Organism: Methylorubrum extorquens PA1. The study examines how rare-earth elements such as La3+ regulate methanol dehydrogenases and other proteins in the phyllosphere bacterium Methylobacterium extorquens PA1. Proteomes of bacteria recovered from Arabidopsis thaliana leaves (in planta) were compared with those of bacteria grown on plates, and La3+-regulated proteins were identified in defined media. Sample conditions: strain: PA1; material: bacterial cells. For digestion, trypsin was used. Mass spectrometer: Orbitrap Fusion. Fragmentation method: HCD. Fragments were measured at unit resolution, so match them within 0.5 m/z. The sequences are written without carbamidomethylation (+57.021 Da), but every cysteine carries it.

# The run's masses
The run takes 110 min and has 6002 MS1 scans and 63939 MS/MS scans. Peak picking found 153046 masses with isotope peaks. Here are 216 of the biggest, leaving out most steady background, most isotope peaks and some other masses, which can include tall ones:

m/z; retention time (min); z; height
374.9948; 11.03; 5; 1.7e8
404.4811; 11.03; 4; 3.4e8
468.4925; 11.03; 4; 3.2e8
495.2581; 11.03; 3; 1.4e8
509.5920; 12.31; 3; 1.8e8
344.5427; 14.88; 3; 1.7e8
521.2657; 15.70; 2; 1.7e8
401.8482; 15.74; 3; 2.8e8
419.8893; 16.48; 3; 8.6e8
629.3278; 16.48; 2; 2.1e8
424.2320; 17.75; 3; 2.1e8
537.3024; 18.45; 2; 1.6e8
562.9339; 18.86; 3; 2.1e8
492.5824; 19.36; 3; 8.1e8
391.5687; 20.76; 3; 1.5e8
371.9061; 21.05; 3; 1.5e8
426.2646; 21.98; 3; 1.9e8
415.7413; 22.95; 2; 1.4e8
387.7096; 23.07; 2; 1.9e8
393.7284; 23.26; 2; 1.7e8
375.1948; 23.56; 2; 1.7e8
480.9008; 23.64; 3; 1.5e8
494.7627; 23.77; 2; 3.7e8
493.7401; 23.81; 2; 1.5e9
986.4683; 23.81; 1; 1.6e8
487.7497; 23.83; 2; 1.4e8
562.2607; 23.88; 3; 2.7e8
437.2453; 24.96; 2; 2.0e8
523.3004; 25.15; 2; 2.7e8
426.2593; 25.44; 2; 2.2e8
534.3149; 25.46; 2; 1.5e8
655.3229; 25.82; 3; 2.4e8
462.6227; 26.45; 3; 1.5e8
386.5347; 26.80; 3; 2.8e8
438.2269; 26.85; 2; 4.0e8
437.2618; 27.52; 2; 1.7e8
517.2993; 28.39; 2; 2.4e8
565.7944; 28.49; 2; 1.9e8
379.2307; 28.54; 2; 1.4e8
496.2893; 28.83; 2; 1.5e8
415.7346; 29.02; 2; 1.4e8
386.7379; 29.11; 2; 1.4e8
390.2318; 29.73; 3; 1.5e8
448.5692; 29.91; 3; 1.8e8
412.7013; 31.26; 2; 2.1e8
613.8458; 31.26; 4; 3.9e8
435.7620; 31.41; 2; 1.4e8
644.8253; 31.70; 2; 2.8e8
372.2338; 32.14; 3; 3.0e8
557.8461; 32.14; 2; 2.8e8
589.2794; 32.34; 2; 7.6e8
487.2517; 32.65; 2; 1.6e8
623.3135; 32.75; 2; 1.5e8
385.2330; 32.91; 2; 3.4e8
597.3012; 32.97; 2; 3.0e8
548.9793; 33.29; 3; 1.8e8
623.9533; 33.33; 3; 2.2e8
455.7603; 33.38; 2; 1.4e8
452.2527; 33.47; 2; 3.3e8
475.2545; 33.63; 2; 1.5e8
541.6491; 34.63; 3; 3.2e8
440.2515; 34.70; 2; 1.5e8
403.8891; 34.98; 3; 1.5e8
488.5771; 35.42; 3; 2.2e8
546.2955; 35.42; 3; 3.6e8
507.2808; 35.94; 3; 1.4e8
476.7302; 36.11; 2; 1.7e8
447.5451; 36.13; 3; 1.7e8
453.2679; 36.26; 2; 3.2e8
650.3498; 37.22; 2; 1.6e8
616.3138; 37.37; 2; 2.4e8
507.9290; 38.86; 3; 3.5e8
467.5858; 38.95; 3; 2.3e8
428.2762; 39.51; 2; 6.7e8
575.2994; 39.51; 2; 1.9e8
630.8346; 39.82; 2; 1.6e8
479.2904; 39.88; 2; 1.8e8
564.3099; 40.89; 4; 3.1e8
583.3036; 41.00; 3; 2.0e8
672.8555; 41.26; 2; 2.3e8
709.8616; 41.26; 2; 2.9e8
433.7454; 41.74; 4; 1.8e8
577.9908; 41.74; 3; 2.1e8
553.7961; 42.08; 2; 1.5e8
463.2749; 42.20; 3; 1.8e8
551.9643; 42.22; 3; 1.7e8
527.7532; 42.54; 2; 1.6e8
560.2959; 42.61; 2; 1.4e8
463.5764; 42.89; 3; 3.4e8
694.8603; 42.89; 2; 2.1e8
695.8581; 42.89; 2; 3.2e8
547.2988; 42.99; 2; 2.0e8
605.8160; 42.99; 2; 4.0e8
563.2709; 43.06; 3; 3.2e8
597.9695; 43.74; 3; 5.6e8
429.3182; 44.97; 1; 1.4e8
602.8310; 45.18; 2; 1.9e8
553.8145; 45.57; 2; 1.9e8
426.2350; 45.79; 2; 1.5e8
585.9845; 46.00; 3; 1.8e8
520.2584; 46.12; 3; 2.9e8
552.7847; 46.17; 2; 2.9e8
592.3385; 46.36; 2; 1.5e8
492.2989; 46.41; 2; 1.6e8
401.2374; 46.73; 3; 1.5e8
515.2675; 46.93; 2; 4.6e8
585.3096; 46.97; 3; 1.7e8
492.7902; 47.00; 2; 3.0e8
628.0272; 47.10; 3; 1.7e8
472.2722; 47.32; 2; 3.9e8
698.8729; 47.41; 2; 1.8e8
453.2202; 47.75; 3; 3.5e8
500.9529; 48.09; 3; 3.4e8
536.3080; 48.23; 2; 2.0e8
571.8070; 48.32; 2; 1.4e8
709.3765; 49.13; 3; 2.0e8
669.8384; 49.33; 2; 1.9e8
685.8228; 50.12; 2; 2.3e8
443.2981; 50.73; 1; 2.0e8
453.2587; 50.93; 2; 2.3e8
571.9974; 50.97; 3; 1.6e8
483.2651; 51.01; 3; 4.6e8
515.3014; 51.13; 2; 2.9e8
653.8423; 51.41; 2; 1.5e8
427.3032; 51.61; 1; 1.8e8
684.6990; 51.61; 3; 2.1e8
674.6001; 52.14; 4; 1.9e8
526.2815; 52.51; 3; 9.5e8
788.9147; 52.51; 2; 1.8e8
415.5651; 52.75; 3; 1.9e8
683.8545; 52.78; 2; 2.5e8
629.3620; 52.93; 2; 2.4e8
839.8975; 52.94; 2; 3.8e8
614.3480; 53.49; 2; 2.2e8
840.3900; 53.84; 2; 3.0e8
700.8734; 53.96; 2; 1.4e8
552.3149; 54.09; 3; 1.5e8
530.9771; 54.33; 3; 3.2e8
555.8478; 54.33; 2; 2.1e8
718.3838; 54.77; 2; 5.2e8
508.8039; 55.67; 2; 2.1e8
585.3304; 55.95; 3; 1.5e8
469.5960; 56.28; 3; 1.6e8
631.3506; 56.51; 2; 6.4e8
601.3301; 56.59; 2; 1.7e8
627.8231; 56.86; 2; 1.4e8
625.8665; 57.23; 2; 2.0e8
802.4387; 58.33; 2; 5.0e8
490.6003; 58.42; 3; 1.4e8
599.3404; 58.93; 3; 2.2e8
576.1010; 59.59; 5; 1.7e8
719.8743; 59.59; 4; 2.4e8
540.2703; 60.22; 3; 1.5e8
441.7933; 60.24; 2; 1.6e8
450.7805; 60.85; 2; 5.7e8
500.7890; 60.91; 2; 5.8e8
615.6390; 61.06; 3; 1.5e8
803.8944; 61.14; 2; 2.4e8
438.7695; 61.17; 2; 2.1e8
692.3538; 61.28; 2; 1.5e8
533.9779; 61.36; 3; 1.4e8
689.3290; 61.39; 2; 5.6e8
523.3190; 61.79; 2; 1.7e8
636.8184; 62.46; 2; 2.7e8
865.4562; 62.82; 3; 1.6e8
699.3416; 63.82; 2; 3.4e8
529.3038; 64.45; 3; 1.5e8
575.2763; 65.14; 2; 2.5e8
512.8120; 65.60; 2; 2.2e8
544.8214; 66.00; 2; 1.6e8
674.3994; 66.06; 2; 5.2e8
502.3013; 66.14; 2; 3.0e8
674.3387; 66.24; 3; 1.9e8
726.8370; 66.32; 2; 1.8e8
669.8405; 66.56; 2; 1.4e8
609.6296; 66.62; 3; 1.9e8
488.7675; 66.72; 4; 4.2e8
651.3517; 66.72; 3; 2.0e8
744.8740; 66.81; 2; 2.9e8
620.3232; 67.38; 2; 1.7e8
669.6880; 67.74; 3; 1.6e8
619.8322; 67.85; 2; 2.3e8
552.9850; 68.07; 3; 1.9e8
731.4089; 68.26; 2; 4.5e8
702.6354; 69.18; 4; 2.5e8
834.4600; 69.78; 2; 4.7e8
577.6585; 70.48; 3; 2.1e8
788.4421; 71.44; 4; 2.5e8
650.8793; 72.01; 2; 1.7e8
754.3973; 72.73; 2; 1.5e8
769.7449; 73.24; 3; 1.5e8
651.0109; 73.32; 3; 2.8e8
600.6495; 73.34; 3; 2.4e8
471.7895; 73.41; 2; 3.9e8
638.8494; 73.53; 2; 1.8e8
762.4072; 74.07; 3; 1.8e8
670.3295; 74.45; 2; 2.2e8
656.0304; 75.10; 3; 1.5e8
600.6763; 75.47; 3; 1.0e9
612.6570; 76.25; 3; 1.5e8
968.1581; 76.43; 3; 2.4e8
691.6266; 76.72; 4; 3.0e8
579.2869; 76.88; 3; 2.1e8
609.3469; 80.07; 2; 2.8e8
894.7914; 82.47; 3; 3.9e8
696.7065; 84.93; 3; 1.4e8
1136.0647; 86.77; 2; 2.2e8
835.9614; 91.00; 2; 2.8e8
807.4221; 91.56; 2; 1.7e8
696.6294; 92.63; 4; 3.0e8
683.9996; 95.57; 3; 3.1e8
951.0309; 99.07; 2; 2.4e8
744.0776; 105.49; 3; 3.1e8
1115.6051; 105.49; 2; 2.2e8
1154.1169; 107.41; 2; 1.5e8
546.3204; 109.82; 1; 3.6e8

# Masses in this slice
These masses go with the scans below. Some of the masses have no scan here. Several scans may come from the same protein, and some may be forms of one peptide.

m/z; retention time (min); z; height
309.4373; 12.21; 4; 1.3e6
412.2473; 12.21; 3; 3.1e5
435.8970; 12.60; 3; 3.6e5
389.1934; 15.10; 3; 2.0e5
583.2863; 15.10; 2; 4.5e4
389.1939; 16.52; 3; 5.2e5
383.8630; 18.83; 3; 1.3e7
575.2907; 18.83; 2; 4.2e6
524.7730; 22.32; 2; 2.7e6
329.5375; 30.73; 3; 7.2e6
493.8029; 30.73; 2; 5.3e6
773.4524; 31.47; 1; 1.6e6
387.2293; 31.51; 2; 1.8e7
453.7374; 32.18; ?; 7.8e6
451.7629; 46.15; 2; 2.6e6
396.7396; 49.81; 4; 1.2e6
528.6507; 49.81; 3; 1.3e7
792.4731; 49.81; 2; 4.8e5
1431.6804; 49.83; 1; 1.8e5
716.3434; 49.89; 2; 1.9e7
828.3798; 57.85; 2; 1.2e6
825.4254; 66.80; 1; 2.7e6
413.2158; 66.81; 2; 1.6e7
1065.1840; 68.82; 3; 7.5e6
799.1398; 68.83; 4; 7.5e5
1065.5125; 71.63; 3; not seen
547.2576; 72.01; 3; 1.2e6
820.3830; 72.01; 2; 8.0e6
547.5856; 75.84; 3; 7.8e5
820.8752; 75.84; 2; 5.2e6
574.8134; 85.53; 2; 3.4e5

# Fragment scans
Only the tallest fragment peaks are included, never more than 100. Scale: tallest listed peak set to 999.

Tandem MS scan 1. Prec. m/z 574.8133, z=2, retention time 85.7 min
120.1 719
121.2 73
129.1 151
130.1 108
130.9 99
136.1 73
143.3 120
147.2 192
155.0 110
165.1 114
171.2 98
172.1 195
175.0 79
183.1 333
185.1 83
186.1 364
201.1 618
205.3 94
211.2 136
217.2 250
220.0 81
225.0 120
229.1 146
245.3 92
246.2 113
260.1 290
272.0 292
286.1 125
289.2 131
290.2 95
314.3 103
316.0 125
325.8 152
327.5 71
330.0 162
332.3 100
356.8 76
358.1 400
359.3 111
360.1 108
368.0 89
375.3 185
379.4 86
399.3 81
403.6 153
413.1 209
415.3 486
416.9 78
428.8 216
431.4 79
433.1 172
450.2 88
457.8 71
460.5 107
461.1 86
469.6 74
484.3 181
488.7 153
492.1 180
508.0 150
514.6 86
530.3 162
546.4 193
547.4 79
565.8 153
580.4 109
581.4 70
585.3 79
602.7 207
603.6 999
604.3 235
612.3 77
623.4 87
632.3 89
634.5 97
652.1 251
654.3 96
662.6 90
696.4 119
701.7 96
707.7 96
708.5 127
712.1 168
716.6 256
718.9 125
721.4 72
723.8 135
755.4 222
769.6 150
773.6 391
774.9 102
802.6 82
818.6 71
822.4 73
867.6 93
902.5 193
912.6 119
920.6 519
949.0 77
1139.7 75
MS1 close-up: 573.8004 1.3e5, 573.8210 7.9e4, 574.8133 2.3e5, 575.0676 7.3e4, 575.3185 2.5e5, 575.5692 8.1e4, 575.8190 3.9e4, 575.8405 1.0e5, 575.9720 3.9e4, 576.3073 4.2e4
Matched peaks: {"120.1": "immonium F", "129.1": "y1-H2O", "147.2": "y1", "201.1": "a2", "211.2": "b2-H2O", "229.1": "b2", "260.1": "y2", "358.1": "b3-H2O", "359.3": "b3-H2O isotope", "375.3": "y3", "415.3": "b4-H2O", "433.1": "b4", "546.4": "b5", "547.4": "b5 isotope", "565.8": "prec-H2O²⁺", "585.3": "y5-H2O", "603.6": "y5", "716.6": "y6", "773.6": "y7", "920.6": "y8"}
Candidate peptides: {"EVFGIDLDLK": 0.99}
From: Cobaltochelatase subunit CobS (cobS, A0A1S1NV46, Methylorubrum extorquens)

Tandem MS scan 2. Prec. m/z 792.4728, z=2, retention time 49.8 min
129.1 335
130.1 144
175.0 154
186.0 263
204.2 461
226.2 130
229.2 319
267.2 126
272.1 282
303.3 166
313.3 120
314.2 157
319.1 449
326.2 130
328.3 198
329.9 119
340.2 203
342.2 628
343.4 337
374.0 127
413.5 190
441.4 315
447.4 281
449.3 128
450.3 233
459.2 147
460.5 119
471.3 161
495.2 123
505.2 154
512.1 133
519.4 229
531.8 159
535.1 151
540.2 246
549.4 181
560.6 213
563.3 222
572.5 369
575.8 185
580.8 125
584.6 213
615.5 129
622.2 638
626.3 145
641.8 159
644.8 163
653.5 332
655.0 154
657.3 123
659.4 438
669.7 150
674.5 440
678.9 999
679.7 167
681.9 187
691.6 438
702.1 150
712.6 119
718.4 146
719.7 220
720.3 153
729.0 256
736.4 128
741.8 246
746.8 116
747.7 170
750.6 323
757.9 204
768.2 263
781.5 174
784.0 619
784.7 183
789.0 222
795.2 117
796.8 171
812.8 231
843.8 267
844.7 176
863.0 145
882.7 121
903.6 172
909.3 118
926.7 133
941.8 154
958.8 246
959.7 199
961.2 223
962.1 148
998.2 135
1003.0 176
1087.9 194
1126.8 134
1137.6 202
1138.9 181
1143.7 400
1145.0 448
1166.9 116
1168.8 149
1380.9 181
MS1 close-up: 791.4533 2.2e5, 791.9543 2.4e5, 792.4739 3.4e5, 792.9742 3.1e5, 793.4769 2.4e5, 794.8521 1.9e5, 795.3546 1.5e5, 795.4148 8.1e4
Matched peaks: {"129.1": "y1-H2O", "204.2": "y2", "229.2": "b2", "314.2": "a3", "319.1": "y3", "342.2": "b3", "413.5": "a4 or y8-H2O²⁺", "441.4": "b4", "447.4": "y4", "572.5": "y11²⁺", "622.2": "y12²⁺", "626.3": "b6", "659.4": "y6", "843.8": "y8", "844.7": "y8 isotope", "958.8": "y9", "1137.6": "b11", "1143.7": "y11", "1380.9": "b13"}
Candidate peptides: {"IDLVGKDAIVLKDGK": 0.99}
From: Cobaltochelatase subunit CobS (cobS, A0A1S1NV46, Methylorubrum extorquens)

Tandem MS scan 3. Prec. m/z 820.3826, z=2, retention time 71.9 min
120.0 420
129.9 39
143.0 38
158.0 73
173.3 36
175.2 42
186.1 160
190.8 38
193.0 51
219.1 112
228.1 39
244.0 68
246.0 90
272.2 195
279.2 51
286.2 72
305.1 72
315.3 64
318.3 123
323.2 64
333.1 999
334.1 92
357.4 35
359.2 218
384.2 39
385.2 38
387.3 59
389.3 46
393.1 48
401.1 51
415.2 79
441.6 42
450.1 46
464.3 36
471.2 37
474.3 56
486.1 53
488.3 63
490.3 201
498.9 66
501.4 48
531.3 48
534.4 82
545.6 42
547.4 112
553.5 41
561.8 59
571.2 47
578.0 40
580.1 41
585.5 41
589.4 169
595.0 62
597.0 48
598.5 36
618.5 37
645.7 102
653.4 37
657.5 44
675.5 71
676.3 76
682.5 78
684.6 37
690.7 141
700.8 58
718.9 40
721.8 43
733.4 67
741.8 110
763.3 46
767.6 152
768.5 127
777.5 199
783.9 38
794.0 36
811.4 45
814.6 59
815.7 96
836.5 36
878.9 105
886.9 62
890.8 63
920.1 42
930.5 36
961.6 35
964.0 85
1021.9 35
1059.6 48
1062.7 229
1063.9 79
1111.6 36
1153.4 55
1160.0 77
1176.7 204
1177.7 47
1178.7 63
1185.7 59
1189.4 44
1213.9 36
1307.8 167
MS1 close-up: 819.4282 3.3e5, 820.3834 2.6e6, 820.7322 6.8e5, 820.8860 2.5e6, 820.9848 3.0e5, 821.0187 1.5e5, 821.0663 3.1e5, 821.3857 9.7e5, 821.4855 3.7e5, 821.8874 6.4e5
Matched peaks: {"120.0": "immonium F", "175.2": "y1", "186.1": "b2", "272.2": "y2", "305.1": "a3", "333.1": "b3", "359.2": "y3", "464.3": "b4", "490.3": "y4", "589.4": "y5", "690.7": "y6", "733.4": "b7-NH3", "777.5": "y7", "1062.7": "y10", "1063.9": "y10 isotope", "1176.7": "y11", "1177.7": "y11 isotope", "1307.8": "y12"}
Candidate peptides: {"NAFMNGDLSTVMSPR": 0.99}
From: Cobaltochelatase subunit CobS (cobS, A0A1S1NV46, Methylorubrum extorquens)

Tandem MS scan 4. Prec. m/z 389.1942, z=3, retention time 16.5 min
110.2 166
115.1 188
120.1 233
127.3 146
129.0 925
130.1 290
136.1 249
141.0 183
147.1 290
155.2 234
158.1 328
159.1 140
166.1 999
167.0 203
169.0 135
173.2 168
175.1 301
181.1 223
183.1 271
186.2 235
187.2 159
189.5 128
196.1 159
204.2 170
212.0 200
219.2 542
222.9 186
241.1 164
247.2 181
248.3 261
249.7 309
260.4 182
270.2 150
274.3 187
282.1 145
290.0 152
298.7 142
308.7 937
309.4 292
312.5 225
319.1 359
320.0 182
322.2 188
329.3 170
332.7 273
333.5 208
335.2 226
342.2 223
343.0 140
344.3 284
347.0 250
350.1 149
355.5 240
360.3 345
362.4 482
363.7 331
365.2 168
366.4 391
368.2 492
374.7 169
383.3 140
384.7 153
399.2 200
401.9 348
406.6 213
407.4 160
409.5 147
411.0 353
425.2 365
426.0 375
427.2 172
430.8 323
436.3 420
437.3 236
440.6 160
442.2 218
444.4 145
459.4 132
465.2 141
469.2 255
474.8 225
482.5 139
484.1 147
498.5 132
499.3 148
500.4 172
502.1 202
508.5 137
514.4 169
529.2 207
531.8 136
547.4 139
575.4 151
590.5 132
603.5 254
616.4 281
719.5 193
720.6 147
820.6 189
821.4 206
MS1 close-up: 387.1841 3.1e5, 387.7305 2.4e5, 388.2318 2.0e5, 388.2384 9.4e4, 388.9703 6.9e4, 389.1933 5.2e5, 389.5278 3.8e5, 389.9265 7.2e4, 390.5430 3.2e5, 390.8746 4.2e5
Matched peaks: {"110.2": "immonium H", "129.0": "y1-H2O", "136.1": "immonium Y", "147.1": "y1", "204.2": "y2", "219.2": "a2", "247.2": "b2", "360.3": "y7²⁺", "362.4": "y4", "411.0": "y8²⁺", "499.3": "y5"}
Candidate peptides: {"VM[+15.9949]VTGYHGTGK": 0.99}
From: Cobaltochelatase subunit CobS (cobS, A0A1S1NV46, Methylorubrum extorquens)

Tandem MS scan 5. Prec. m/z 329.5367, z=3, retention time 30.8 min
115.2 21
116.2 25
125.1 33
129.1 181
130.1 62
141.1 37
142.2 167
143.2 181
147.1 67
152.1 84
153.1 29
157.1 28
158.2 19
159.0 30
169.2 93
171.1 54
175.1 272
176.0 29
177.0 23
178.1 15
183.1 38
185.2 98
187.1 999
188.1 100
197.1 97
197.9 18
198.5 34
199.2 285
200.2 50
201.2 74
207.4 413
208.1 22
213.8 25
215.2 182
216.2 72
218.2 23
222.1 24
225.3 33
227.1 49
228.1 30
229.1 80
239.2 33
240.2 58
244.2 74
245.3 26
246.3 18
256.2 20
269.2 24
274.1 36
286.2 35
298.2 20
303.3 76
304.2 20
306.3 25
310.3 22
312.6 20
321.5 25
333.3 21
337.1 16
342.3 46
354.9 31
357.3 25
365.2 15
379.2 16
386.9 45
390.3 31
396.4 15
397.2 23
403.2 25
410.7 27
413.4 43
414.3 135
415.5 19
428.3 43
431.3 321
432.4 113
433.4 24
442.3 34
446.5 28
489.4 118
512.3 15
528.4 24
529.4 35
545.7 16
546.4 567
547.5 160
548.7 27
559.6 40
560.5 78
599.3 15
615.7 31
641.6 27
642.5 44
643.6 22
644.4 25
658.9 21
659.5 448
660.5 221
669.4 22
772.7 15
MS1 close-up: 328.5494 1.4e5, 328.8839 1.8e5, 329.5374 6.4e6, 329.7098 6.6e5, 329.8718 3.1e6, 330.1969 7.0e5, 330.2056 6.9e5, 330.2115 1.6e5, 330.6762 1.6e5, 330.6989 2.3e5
Matched peaks: {"152.1": "y2²⁺", "175.1": "y1", "187.1": "a2", "215.2": "b2", "303.3": "y2", "310.3": "b3-H2O", "414.3": "y3-NH3", "415.5": "y3-NH3 isotope", "431.3": "y3", "432.4": "y3 isotope", "546.4": "y4", "547.5": "y4 isotope", "659.5": "y5", "660.5": "y5 isotope"}
Candidate peptides: {"LTLLDQKR": 0.98}
From: Cobaltochelatase subunit CobS (cobS, A0A1S1NV46, Methylorubrum extorquens)

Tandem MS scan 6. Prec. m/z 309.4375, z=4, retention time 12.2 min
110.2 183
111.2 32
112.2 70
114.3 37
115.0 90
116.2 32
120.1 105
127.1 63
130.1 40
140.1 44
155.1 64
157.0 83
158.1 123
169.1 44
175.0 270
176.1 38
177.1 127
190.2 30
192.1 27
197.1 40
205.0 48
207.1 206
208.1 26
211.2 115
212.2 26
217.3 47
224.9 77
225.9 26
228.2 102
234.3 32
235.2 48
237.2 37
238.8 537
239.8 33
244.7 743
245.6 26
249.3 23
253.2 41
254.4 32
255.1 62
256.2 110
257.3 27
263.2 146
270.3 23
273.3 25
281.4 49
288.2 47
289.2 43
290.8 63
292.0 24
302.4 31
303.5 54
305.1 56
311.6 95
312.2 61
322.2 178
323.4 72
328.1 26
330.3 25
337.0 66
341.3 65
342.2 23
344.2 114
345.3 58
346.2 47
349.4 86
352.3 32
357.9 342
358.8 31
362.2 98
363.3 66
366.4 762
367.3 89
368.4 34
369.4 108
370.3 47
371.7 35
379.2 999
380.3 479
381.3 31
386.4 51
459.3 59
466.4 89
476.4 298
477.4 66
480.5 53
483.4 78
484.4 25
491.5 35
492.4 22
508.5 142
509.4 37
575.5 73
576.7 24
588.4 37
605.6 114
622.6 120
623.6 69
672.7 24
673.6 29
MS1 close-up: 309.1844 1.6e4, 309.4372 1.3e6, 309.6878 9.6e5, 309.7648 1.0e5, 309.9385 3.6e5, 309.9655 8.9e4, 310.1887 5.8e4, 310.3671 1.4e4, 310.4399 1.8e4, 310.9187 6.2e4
Matched peaks: {"110.2": "immonium H", "120.1": "immonium F", "158.1": "y1-NH3", "175.0": "y1", "228.2": "a2", "238.8": "y4²⁺", "256.2": "b2", "263.2": "b4²⁺", "311.6": "b5²⁺", "322.2": "y2", "362.2": "y3-NH3", "369.4": "b3", "379.2": "y3", "476.4": "y4", "477.4": "y4 isotope", "622.6": "b5"}
Candidate peptides: {"RVIRPHPGFR": 0.99}
From: Cobaltochelatase subunit CobS (cobS, A0A1S1NV46, Methylorubrum extorquens)

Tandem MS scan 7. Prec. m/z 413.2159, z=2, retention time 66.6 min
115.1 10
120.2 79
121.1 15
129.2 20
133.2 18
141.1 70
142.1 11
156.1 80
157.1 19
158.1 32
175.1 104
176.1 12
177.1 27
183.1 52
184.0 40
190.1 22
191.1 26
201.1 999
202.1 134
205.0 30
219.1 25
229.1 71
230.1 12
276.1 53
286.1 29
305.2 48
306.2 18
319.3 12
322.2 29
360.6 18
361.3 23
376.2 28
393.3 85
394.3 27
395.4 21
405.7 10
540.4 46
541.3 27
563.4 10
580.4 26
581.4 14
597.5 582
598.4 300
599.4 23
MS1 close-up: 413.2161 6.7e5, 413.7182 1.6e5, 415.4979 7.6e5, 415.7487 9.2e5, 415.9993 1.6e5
Matched peaks: {"120.2": "immonium F", "158.1": "y1-NH3", "175.1": "y1", "201.1": "a2", "229.1": "b2", "286.1": "b3", "305.2": "y2-NH3", "322.2": "y2", "376.2": "y3-NH3", "393.3": "y3", "394.3": "y3 isotope", "540.4": "y4", "580.4": "y5-NH3", "597.5": "y5", "598.4": "y5 isotope"}
Candidate peptides: {"DIGFAFR": 0.99}
From: Cobaltochelatase subunit CobS (cobS, A0A1S1NV46, Methylorubrum extorquens)

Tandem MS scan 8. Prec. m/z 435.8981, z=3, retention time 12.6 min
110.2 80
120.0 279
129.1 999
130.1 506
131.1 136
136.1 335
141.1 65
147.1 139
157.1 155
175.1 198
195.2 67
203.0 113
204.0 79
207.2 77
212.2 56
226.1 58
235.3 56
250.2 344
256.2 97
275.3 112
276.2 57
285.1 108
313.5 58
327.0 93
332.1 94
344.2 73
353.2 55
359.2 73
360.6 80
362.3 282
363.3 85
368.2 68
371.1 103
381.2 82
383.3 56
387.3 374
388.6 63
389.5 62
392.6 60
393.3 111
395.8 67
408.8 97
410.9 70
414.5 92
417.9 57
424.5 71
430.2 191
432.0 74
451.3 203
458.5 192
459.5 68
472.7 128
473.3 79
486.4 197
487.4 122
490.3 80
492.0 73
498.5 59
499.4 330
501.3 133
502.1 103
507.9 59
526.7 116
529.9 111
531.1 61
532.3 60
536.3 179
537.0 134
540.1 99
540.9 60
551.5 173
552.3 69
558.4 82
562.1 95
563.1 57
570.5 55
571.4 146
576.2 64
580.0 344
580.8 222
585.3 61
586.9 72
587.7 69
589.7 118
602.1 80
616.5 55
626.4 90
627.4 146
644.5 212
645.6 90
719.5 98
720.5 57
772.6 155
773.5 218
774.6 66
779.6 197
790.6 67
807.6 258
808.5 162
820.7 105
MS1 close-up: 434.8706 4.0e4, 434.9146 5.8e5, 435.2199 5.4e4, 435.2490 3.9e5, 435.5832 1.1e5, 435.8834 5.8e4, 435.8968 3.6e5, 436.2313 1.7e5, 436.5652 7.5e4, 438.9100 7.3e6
Compared with scan 4, the neutral mass is about 140.11 Da heavier. Recurring here: that scan's y1, y4, y5 and y8²⁺. Shifted by that mass: scan 4's b2 to 387.3 (b3 here).
Matched peaks: {"110.2": "immonium H", "129.1": "a1 or y1-H2O", "136.1": "immonium Y", "147.1": "y1", "250.2": "y5²⁺", "256.2": "b2", "362.3": "y4", "363.3": "y4 isotope", "387.3": "b3", "410.9": "y8²⁺", "430.2": "prec-H2O³⁺", "486.4": "b4", "499.4": "y5", "501.3": "b9²⁺", "644.5": "b6", "645.6": "b6 isotope", "719.5": "y7", "720.5": "y7 isotope", "807.6": "b7", "808.5": "b7 isotope"}
Candidate peptides: {"RVMVTGYHGTGK": 0.99}
From: Cobaltochelatase subunit CobS (cobS, A0A1S1NV46, Methylorubrum extorquens)

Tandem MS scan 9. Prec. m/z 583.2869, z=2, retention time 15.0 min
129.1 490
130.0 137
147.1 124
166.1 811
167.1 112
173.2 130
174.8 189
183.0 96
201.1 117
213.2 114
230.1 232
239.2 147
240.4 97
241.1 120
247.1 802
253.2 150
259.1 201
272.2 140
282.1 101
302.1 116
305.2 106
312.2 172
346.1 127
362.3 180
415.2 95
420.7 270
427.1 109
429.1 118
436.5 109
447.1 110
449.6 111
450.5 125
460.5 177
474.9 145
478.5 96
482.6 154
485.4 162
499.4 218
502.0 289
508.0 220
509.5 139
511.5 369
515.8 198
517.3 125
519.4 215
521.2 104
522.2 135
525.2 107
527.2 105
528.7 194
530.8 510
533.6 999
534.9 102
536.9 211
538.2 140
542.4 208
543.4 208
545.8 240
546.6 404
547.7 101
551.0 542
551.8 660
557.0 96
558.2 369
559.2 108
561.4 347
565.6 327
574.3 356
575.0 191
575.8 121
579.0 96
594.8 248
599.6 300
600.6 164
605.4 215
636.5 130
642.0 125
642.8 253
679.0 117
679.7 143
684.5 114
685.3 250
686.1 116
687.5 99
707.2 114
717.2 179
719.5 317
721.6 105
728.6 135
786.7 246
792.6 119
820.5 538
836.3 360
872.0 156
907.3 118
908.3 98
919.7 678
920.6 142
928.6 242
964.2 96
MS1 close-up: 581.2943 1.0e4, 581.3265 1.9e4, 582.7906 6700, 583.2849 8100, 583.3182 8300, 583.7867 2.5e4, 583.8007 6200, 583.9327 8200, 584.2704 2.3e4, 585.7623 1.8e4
Same neutral mass as scan 4, at another charge. Recurring here: scan 4's b2, y1, y4 and y5.
Matched peaks: {"129.1": "y1-H2O", "147.1": "y1", "247.1": "b2", "305.2": "y3", "346.1": "b3", "362.3": "y4", "499.4": "y5", "574.3": "prec-H2O²⁺", "719.5": "y7", "820.5": "y8", "919.7": "y9", "920.6": "y9 isotope"}
Candidate peptides: {"VM[+15.9949]VTGYHGTGK": 0.99}
From: Cobaltochelatase subunit CobS (cobS, A0A1S1NV46, Methylorubrum extorquens)

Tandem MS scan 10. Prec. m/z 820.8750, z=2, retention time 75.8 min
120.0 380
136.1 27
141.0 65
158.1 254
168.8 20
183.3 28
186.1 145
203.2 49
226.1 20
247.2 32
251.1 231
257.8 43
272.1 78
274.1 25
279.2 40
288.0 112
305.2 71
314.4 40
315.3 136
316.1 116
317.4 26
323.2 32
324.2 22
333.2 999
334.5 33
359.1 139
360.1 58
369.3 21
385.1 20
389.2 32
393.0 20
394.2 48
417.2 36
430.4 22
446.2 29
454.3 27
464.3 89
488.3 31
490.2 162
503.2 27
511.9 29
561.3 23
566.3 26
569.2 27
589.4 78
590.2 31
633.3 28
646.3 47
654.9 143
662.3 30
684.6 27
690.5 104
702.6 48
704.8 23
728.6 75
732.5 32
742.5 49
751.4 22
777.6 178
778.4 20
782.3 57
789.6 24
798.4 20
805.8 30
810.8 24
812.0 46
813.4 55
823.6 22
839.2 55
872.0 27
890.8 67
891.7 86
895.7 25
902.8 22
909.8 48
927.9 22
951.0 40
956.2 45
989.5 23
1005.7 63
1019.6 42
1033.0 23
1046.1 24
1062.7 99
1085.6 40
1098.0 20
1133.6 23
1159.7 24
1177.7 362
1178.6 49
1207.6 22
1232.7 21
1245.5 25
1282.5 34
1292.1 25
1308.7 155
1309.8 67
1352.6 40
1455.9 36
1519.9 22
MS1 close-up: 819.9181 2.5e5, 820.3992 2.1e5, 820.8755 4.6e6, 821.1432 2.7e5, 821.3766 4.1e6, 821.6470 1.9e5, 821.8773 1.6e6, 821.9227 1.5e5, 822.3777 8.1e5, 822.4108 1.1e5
Relative to scan 3, the neutral mass is about 0.98 Da heavier. The peaks in common include scan 3's b4, y2, y3, y4, y5, y6, y7 and y10.
Matched peaks: {"120.0": "immonium F", "158.1": "a2 or y1-NH3", "186.1": "b2", "272.1": "y2", "305.2": "a3", "315.3": "b3-H2O", "333.2": "b3", "359.1": "y3", "464.3": "b4", "490.2": "y4", "561.3": "b5-H2O", "589.4": "y5", "654.9": "y12²⁺", "690.5": "y6", "751.4": "b7", "777.6": "y7", "1005.7": "y9", "1062.7": "y10", "1133.6": "b11-H2O", "1159.7": "y11-H2O", "1177.7": "y11", "1178.6": "y11 isotope", "1282.5": "b12", "1308.7": "y12", "1309.8": "y12 isotope", "1352.6": "b13-NH3"}
Candidate peptides: {"NAFMN[+0.9840]GDLSTVMSPR": 0.99}
From: Cobaltochelatase subunit CobS (cobS, A0A1S1NV46, Methylorubrum extorquens)

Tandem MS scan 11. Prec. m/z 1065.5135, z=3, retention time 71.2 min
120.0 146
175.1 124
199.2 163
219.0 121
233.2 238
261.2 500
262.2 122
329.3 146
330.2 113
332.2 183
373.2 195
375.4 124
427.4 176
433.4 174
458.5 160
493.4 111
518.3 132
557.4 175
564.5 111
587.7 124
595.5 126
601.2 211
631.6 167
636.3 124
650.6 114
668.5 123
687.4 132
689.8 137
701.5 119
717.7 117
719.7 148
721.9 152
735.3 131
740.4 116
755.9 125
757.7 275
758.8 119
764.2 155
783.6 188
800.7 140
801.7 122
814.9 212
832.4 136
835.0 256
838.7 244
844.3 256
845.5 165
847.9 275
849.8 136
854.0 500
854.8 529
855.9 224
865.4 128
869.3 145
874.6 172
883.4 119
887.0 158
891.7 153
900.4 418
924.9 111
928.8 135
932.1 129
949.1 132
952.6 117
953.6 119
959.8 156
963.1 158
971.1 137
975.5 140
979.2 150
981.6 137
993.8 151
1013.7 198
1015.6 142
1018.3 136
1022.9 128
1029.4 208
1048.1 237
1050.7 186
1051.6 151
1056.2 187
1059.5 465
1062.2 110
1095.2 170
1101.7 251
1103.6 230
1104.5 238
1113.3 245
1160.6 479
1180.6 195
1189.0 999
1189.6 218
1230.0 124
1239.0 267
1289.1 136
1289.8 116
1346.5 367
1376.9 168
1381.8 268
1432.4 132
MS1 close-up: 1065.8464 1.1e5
Matched peaks: {"120.0": "immonium F", "175.1": "y1", "233.2": "a2", "261.2": "b2", "332.2": "b3", "433.4": "b4", "735.3": "y6", "832.4": "y7-NH3 or b17-H2O²⁺", "854.0": "y24-H2O³⁺", "1018.3": "y18²⁺", "1059.5": "prec-H2O³⁺", "1160.6": "b12 or y21²⁺", "1189.0": "y22²⁺", "1289.1": "y24²⁺", "1346.5": "y25²⁺", "1381.8": "y26²⁺", "1432.4": "y27²⁺"}
Candidate peptides: {"LFATANTVGLGDTSGLYHGTQQINQGQ[+0.9840]MDR": 0.35, "LFATANTVGLGDTSGLYHGTQQINQ[+0.9840]GQMDR": 0.35, "LFATANTVGLGDTSGLYHGTQQIN[+0.9840]QGQMDR": 0.05, "anything else": 0.25}
The doubt is over which residue is modified.
From: Cobaltochelatase subunit CobS (cobS, A0A1S1NV46, Methylorubrum extorquens), if the peptide is right

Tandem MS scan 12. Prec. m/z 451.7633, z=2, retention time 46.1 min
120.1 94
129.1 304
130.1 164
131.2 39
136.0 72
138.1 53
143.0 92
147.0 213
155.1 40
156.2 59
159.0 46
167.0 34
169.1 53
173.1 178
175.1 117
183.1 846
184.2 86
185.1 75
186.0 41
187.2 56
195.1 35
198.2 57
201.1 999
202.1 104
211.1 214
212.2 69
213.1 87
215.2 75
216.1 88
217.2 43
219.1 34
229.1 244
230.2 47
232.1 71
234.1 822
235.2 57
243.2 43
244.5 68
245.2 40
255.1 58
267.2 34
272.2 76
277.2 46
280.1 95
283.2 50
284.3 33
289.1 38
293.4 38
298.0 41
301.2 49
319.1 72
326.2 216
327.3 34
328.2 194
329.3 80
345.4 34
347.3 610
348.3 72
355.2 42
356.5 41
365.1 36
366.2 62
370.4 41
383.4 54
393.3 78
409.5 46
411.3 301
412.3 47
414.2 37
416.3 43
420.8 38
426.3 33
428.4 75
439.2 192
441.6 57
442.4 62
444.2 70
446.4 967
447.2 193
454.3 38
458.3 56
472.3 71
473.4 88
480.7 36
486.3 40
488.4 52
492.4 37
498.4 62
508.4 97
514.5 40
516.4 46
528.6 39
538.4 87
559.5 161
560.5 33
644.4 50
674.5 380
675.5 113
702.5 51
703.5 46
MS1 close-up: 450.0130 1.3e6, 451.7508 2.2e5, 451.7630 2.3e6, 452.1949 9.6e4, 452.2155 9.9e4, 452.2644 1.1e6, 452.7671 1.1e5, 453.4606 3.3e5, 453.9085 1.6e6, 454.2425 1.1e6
Matched peaks: {"129.1": "y1-H2O", "147.0": "y1", "201.1": "a2", "211.1": "b2-H2O", "216.1": "y2-H2O", "229.1": "b2", "234.1": "y2", "326.2": "b3-H2O", "347.3": "y3", "439.2": "b4-H2O", "446.4": "y4", "447.2": "y4 isotope", "538.4": "b5-H2O", "559.5": "y5", "560.5": "y5 isotope", "674.5": "y6", "675.5": "y6 isotope"}
Candidate peptides: {"EVDIVLSK": 0.99}
From: Cobaltochelatase subunit CobS (cobS, A0A1S1NV46, Methylorubrum extorquens)

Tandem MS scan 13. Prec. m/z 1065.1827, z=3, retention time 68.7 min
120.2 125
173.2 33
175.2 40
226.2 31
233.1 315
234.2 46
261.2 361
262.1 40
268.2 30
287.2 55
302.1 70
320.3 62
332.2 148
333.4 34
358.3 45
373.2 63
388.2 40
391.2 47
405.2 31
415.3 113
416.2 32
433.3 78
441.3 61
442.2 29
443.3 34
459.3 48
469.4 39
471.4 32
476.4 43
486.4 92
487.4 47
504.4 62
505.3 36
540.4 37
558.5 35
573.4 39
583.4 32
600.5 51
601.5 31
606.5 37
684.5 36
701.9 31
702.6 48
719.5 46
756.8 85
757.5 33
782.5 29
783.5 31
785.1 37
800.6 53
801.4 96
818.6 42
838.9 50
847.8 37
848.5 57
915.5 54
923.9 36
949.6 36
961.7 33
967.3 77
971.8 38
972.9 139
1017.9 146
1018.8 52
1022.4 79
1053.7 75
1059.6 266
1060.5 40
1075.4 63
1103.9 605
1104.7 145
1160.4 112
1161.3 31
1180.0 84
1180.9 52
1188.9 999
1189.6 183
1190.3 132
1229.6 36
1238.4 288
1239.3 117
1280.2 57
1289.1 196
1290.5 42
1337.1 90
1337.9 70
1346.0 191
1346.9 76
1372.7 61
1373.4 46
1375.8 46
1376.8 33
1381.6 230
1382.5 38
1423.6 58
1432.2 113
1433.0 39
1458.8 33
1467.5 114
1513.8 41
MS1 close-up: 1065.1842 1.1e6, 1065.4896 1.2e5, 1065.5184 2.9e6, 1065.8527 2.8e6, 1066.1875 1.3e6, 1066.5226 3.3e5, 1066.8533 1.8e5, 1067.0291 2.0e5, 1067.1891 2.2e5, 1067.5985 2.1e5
Matched peaks: {"120.2": "immonium F", "175.2": "y1", "233.1": "a2", "261.2": "b2", "332.2": "b3", "415.3": "b4-H2O", "416.2": "b4-H2O isotope", "433.3": "b4", "486.4": "b5-H2O", "504.4": "b5", "719.5": "b7", "756.8": "y13²⁺", "801.4": "b8-NH3", "818.6": "b8", "848.5": "y7", "1017.9": "y18²⁺", "1059.6": "prec-H2O³⁺", "1103.9": "y20²⁺", "1160.4": "y21²⁺ or b12", "1180.0": "y22-H2O²⁺ or y22-NH3²⁺", "1188.9": "y22²⁺", "1238.4": "y23²⁺", "1289.1": "y24²⁺", "1337.1": "y25-H2O²⁺ or y25-NH3²⁺", "1346.0": "y25²⁺", "1381.6": "y26²⁺", "1432.2": "y27²⁺", "1467.5": "y28²⁺"}
Candidate peptides: {"LFATANTVGLGDTSGLYHGTQQINQGQMDR": 0.99}
From: Cobaltochelatase subunit CobS (cobS, A0A1S1NV46, Methylorubrum extorquens)

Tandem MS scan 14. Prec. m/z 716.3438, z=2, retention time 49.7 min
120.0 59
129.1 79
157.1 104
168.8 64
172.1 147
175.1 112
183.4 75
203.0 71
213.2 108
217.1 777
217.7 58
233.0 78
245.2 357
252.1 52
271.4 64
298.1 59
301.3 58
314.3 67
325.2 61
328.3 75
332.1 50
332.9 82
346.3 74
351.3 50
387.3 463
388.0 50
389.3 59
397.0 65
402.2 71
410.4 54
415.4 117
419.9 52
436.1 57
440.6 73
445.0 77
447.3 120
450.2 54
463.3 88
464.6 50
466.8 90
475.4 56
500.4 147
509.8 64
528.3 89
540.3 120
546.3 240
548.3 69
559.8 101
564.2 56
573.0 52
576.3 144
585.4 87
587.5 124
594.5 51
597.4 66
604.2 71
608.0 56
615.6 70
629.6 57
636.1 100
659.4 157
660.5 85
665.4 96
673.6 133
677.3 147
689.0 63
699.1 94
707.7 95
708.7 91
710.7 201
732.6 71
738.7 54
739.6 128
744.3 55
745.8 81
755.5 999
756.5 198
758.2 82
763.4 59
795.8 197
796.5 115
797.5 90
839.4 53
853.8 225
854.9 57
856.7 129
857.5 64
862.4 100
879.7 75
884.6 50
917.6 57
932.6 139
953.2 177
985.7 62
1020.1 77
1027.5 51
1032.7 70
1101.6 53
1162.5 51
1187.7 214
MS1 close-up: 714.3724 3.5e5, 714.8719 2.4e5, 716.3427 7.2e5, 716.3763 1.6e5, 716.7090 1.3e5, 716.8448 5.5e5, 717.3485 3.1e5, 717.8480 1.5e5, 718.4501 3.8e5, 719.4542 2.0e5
Matched peaks: {"157.1": "y1-H2O", "175.1": "y1", "217.1": "a2", "245.2": "b2", "314.3": "b3-H2O", "387.3": "y3", "447.3": "b4", "500.4": "y4", "548.3": "a5", "576.3": "b5", "587.5": "y5", "659.4": "b6-H2O", "660.5": "b6-H2O isotope", "677.3": "b6", "707.7": "prec-H2O²⁺", "755.5": "y7", "856.7": "y8", "932.6": "b9", "985.7": "y9", "1027.5": "b10-H2O", "1187.7": "y11"}
Candidate peptides: {"MLSDETPASLPDR": 0.99}
From: Cobaltochelatase subunit CobS (cobS, A0A1S1NV46, Methylorubrum extorquens)

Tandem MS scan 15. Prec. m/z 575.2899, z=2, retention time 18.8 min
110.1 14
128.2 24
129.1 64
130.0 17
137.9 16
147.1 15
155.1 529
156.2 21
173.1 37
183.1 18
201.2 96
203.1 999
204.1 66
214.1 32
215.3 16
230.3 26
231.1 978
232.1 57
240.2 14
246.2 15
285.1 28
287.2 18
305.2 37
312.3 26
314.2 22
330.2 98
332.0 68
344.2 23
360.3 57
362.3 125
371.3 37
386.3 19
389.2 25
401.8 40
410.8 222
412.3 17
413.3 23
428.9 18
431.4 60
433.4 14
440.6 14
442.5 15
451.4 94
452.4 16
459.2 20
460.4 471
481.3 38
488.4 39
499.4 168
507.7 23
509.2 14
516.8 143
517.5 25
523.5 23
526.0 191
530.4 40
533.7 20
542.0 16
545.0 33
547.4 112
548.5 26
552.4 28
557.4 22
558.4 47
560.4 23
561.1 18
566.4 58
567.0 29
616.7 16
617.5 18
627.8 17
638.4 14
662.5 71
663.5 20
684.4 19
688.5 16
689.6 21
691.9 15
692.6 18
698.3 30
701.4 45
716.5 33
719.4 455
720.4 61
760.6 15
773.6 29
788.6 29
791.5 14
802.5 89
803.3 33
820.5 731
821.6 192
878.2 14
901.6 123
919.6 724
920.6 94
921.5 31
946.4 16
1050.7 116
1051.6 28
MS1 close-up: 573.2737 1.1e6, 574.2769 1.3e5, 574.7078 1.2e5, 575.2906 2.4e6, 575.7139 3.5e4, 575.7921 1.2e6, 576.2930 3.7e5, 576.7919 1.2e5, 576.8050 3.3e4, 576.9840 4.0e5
Compared with scan 9, this peptide measures about 15.99 Da lighter. Shared peaks include that scan's y3, y4, y5, y7, y8 and y9. Shifted by that mass: scan 9's b2 to 231.1, b3 to 330.2.
Matched peaks: {"203.1": "a2", "231.1": "b2", "305.2": "y3", "312.3": "b3-H2O", "330.2": "b3", "344.2": "y4-H2O", "362.3": "y4", "410.8": "y8²⁺", "413.3": "b4-H2O", "431.4": "b4", "451.4": "y9-H2O²⁺", "460.4": "y9²⁺", "481.3": "y5-H2O", "488.4": "b5", "499.4": "y5", "516.8": "y10-H2O²⁺", "526.0": "y10²⁺", "662.5": "y6", "663.5": "y6 isotope", "701.4": "y7-H2O", "719.4": "y7", "720.4": "y7 isotope", "788.6": "b7", "802.5": "y8-H2O", "803.3": "y8-H2O isotope", "820.5": "y8", "821.6": "y8 isotope", "901.6": "y9-H2O", "919.6": "y9", "920.6": "y9 isotope", "1050.7": "y10", "1051.6": "y10 isotope"}
Candidate peptides: {"VMVTGYHGTGK": 0.99}
From: Cobaltochelatase subunit CobS (cobS, A0A1S1NV46, Methylorubrum extorquens)

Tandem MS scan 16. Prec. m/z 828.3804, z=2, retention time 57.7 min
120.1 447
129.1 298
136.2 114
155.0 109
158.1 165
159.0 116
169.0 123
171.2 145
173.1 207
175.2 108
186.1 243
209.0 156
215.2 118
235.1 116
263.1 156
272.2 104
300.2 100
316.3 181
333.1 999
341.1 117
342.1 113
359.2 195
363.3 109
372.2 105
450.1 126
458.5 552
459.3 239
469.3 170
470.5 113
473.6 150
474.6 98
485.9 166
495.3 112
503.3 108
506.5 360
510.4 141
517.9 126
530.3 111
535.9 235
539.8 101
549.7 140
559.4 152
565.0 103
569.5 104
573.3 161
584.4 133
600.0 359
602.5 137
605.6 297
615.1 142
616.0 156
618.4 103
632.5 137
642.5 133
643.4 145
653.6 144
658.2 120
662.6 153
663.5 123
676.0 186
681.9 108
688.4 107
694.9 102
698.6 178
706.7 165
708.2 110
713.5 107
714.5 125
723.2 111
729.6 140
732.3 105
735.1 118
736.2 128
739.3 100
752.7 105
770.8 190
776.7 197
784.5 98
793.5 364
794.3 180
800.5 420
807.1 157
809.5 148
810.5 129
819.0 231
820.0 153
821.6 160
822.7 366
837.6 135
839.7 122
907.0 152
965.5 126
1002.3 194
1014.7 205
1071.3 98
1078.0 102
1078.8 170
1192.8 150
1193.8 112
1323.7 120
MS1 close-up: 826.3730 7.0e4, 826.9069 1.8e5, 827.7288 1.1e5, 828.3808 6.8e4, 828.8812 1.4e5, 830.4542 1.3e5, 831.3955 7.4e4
Against scan 3, the neutral mass is about 16.00 Da heavier. Shared peaks include that scan's b2, b3, y1, y2 and y3. Moved by the same mass: scan 3's y4 to 506.5, y5 to 605.6, y7 to 793.5, y10 to 1078.8, y11 to 1192.8.
Matched peaks: {"120.1": "immonium F", "158.1": "a2 or y1-NH3", "169.0": "b2-NH3", "175.2": "y1", "186.1": "b2", "272.2": "y2", "316.3": "b3-NH3", "333.1": "b3", "359.2": "y3", "506.5": "y4", "605.6": "y5", "618.4": "b6-NH3", "662.6": "y12²⁺", "688.4": "y6-H2O", "732.3": "b7-H2O", "793.5": "y7", "1078.8": "y10", "1192.8": "y11", "1193.8": "y11 isotope", "1323.7": "y12"}
Candidate peptides: {"NAFMNGDLSTVM[+15.9949]SPR": 0.99}
From: Cobaltochelatase subunit CobS (cobS, A0A1S1NV46, Methylorubrum extorquens)

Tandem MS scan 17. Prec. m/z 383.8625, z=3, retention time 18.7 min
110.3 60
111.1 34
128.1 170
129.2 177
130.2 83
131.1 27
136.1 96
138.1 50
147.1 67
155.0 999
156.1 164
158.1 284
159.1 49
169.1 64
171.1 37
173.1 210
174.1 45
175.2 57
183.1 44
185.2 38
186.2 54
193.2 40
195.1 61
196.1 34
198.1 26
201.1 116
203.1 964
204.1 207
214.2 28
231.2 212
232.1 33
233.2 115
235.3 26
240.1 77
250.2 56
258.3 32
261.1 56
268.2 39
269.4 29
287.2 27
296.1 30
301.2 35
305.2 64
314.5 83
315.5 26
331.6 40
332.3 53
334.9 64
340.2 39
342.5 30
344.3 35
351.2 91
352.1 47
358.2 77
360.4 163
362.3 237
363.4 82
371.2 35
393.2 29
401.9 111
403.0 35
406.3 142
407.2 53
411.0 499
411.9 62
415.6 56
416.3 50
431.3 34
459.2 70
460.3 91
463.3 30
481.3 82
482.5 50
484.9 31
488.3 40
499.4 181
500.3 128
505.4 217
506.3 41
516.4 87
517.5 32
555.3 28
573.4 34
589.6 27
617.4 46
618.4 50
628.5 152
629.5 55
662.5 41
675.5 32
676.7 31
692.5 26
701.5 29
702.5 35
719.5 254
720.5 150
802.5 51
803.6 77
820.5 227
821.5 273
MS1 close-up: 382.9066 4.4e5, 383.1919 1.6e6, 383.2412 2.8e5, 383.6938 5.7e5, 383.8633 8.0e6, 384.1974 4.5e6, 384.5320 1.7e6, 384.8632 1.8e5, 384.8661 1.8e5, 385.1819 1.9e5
Same neutral mass as scan 15, at another charge and at about the same time. The peaks in common include that scan's y3, y4, y5, y6, y7, y8, y8²⁺ and y9²⁺.
Matched peaks: {"110.3": "immonium H", "129.2": "y1-H2O", "136.1": "immonium Y", "203.1": "a2", "231.2": "b2", "305.2": "y3", "351.2": "y10³⁺ or y7-H2O²⁺", "360.4": "y7²⁺", "362.3": "y4", "363.4": "y4 isotope", "401.9": "y8-H2O²⁺", "411.0": "y8²⁺", "431.3": "b4", "460.3": "y9²⁺", "488.3": "b5", "499.4": "y5", "662.5": "y6", "719.5": "y7", "720.5": "y7 isotope", "820.5": "y8"}
Candidate peptides: {"VMVTGYHGTGK": 0.99}
From: Cobaltochelatase subunit CobS (cobS, A0A1S1NV46, Methylorubrum extorquens)

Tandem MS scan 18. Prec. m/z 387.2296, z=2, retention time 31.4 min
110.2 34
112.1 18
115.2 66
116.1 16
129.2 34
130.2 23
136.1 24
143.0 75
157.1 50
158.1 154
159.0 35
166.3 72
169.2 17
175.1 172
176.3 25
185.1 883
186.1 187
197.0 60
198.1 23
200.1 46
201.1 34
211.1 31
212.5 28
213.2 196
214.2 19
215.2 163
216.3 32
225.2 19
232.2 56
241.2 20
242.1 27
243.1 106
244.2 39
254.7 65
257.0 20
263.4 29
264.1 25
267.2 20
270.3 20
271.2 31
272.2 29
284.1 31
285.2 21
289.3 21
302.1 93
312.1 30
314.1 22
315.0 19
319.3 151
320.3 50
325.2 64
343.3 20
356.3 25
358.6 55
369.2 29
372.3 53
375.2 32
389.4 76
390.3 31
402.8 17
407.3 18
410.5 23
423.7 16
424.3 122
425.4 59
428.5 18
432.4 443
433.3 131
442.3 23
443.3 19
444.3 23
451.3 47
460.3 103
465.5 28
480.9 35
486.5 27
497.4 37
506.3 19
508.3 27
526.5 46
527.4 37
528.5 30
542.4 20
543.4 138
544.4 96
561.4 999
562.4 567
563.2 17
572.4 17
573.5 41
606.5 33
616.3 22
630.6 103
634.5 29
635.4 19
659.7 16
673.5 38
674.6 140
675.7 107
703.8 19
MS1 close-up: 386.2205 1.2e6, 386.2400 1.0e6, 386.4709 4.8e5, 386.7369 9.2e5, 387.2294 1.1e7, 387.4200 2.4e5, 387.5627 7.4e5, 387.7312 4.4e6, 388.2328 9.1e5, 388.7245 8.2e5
Matched peaks: {"158.1": "y1-NH3", "175.1": "y1", "185.1": "a2", "213.2": "b2", "215.2": "y2-NH3", "232.2": "y2", "302.1": "y3-NH3", "319.3": "y3", "432.4": "y4", "433.3": "y4 isotope", "543.4": "y5-H2O", "561.4": "y5", "674.6": "y6"}
Candidate peptides: {"VLELSGR": 0.99}
From: Cobaltochelatase subunit CobS (cobS, A0A1S1NV46, Methylorubrum extorquens)

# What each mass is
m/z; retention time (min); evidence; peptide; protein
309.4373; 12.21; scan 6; RVIRPHPGFR; cobS
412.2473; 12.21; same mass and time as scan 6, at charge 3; RVIRPHPGFR; cobS
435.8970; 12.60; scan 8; RVMVTGYHGTGK; cobS
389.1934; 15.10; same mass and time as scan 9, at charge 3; VM[+15.9949]VTGYHGTGK; cobS
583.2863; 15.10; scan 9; VM[+15.9949]VTGYHGTGK; cobS
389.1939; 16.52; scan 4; VM[+15.9949]VTGYHGTGK; cobS
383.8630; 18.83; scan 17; VMVTGYHGTGK; cobS
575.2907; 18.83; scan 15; VMVTGYHGTGK; cobS
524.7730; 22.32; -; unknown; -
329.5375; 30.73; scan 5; LTLLDQKR; cobS
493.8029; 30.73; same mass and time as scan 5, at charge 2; LTLLDQKR; cobS
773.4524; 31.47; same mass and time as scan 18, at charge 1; VLELSGR; cobS
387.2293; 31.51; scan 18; VLELSGR; cobS
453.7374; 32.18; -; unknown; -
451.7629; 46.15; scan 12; EVDIVLSK; cobS
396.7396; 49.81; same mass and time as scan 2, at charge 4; IDLVGKDAIVLKDGK; cobS
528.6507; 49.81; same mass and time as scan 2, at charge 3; IDLVGKDAIVLKDGK; cobS
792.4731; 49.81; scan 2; IDLVGKDAIVLKDGK; cobS
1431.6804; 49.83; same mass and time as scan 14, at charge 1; MLSDETPASLPDR; cobS
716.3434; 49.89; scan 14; MLSDETPASLPDR; cobS
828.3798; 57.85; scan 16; NAFMNGDLSTVM[+15.9949]SPR; cobS
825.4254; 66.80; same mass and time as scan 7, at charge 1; DIGFAFR; cobS
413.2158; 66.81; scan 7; DIGFAFR; cobS
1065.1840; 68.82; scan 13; LFATANTVGLGDTSGLYHGTQQINQGQMDR; cobS
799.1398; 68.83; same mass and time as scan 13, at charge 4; LFATANTVGLGDTSGLYHGTQQINQGQMDR; cobS
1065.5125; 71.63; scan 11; LFATANTVGLGDTSGLYHGTQQINQGQ[+0.9840]MDR (only a guess); cobS, if the peptide is right
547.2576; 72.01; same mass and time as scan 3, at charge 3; NAFMNGDLSTVMSPR; cobS
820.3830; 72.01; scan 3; NAFMNGDLSTVMSPR; cobS
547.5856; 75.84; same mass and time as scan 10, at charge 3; NAFMN[+0.9840]GDLSTVMSPR; cobS
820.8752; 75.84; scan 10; NAFMN[+0.9840]GDLSTVMSPR; cobS
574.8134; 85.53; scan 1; EVFGIDLDLK; cobS

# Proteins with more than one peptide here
- Scans 1, 2, 3, 4, 5, 6, 7, 8, 9, 10, 12, 13, 14, 15, 16, 17 and 18: 12 peptides of Cobaltochelatase subunit CobS (cobS, A0A1S1NV46, Methylorubrum extorquens). These scans cover residues 1-13, 19-28, 65-76, 103-117, 156-209, 224-231, 256-270 and 284-290 of its 327 residues. Scan 11 may belong here too.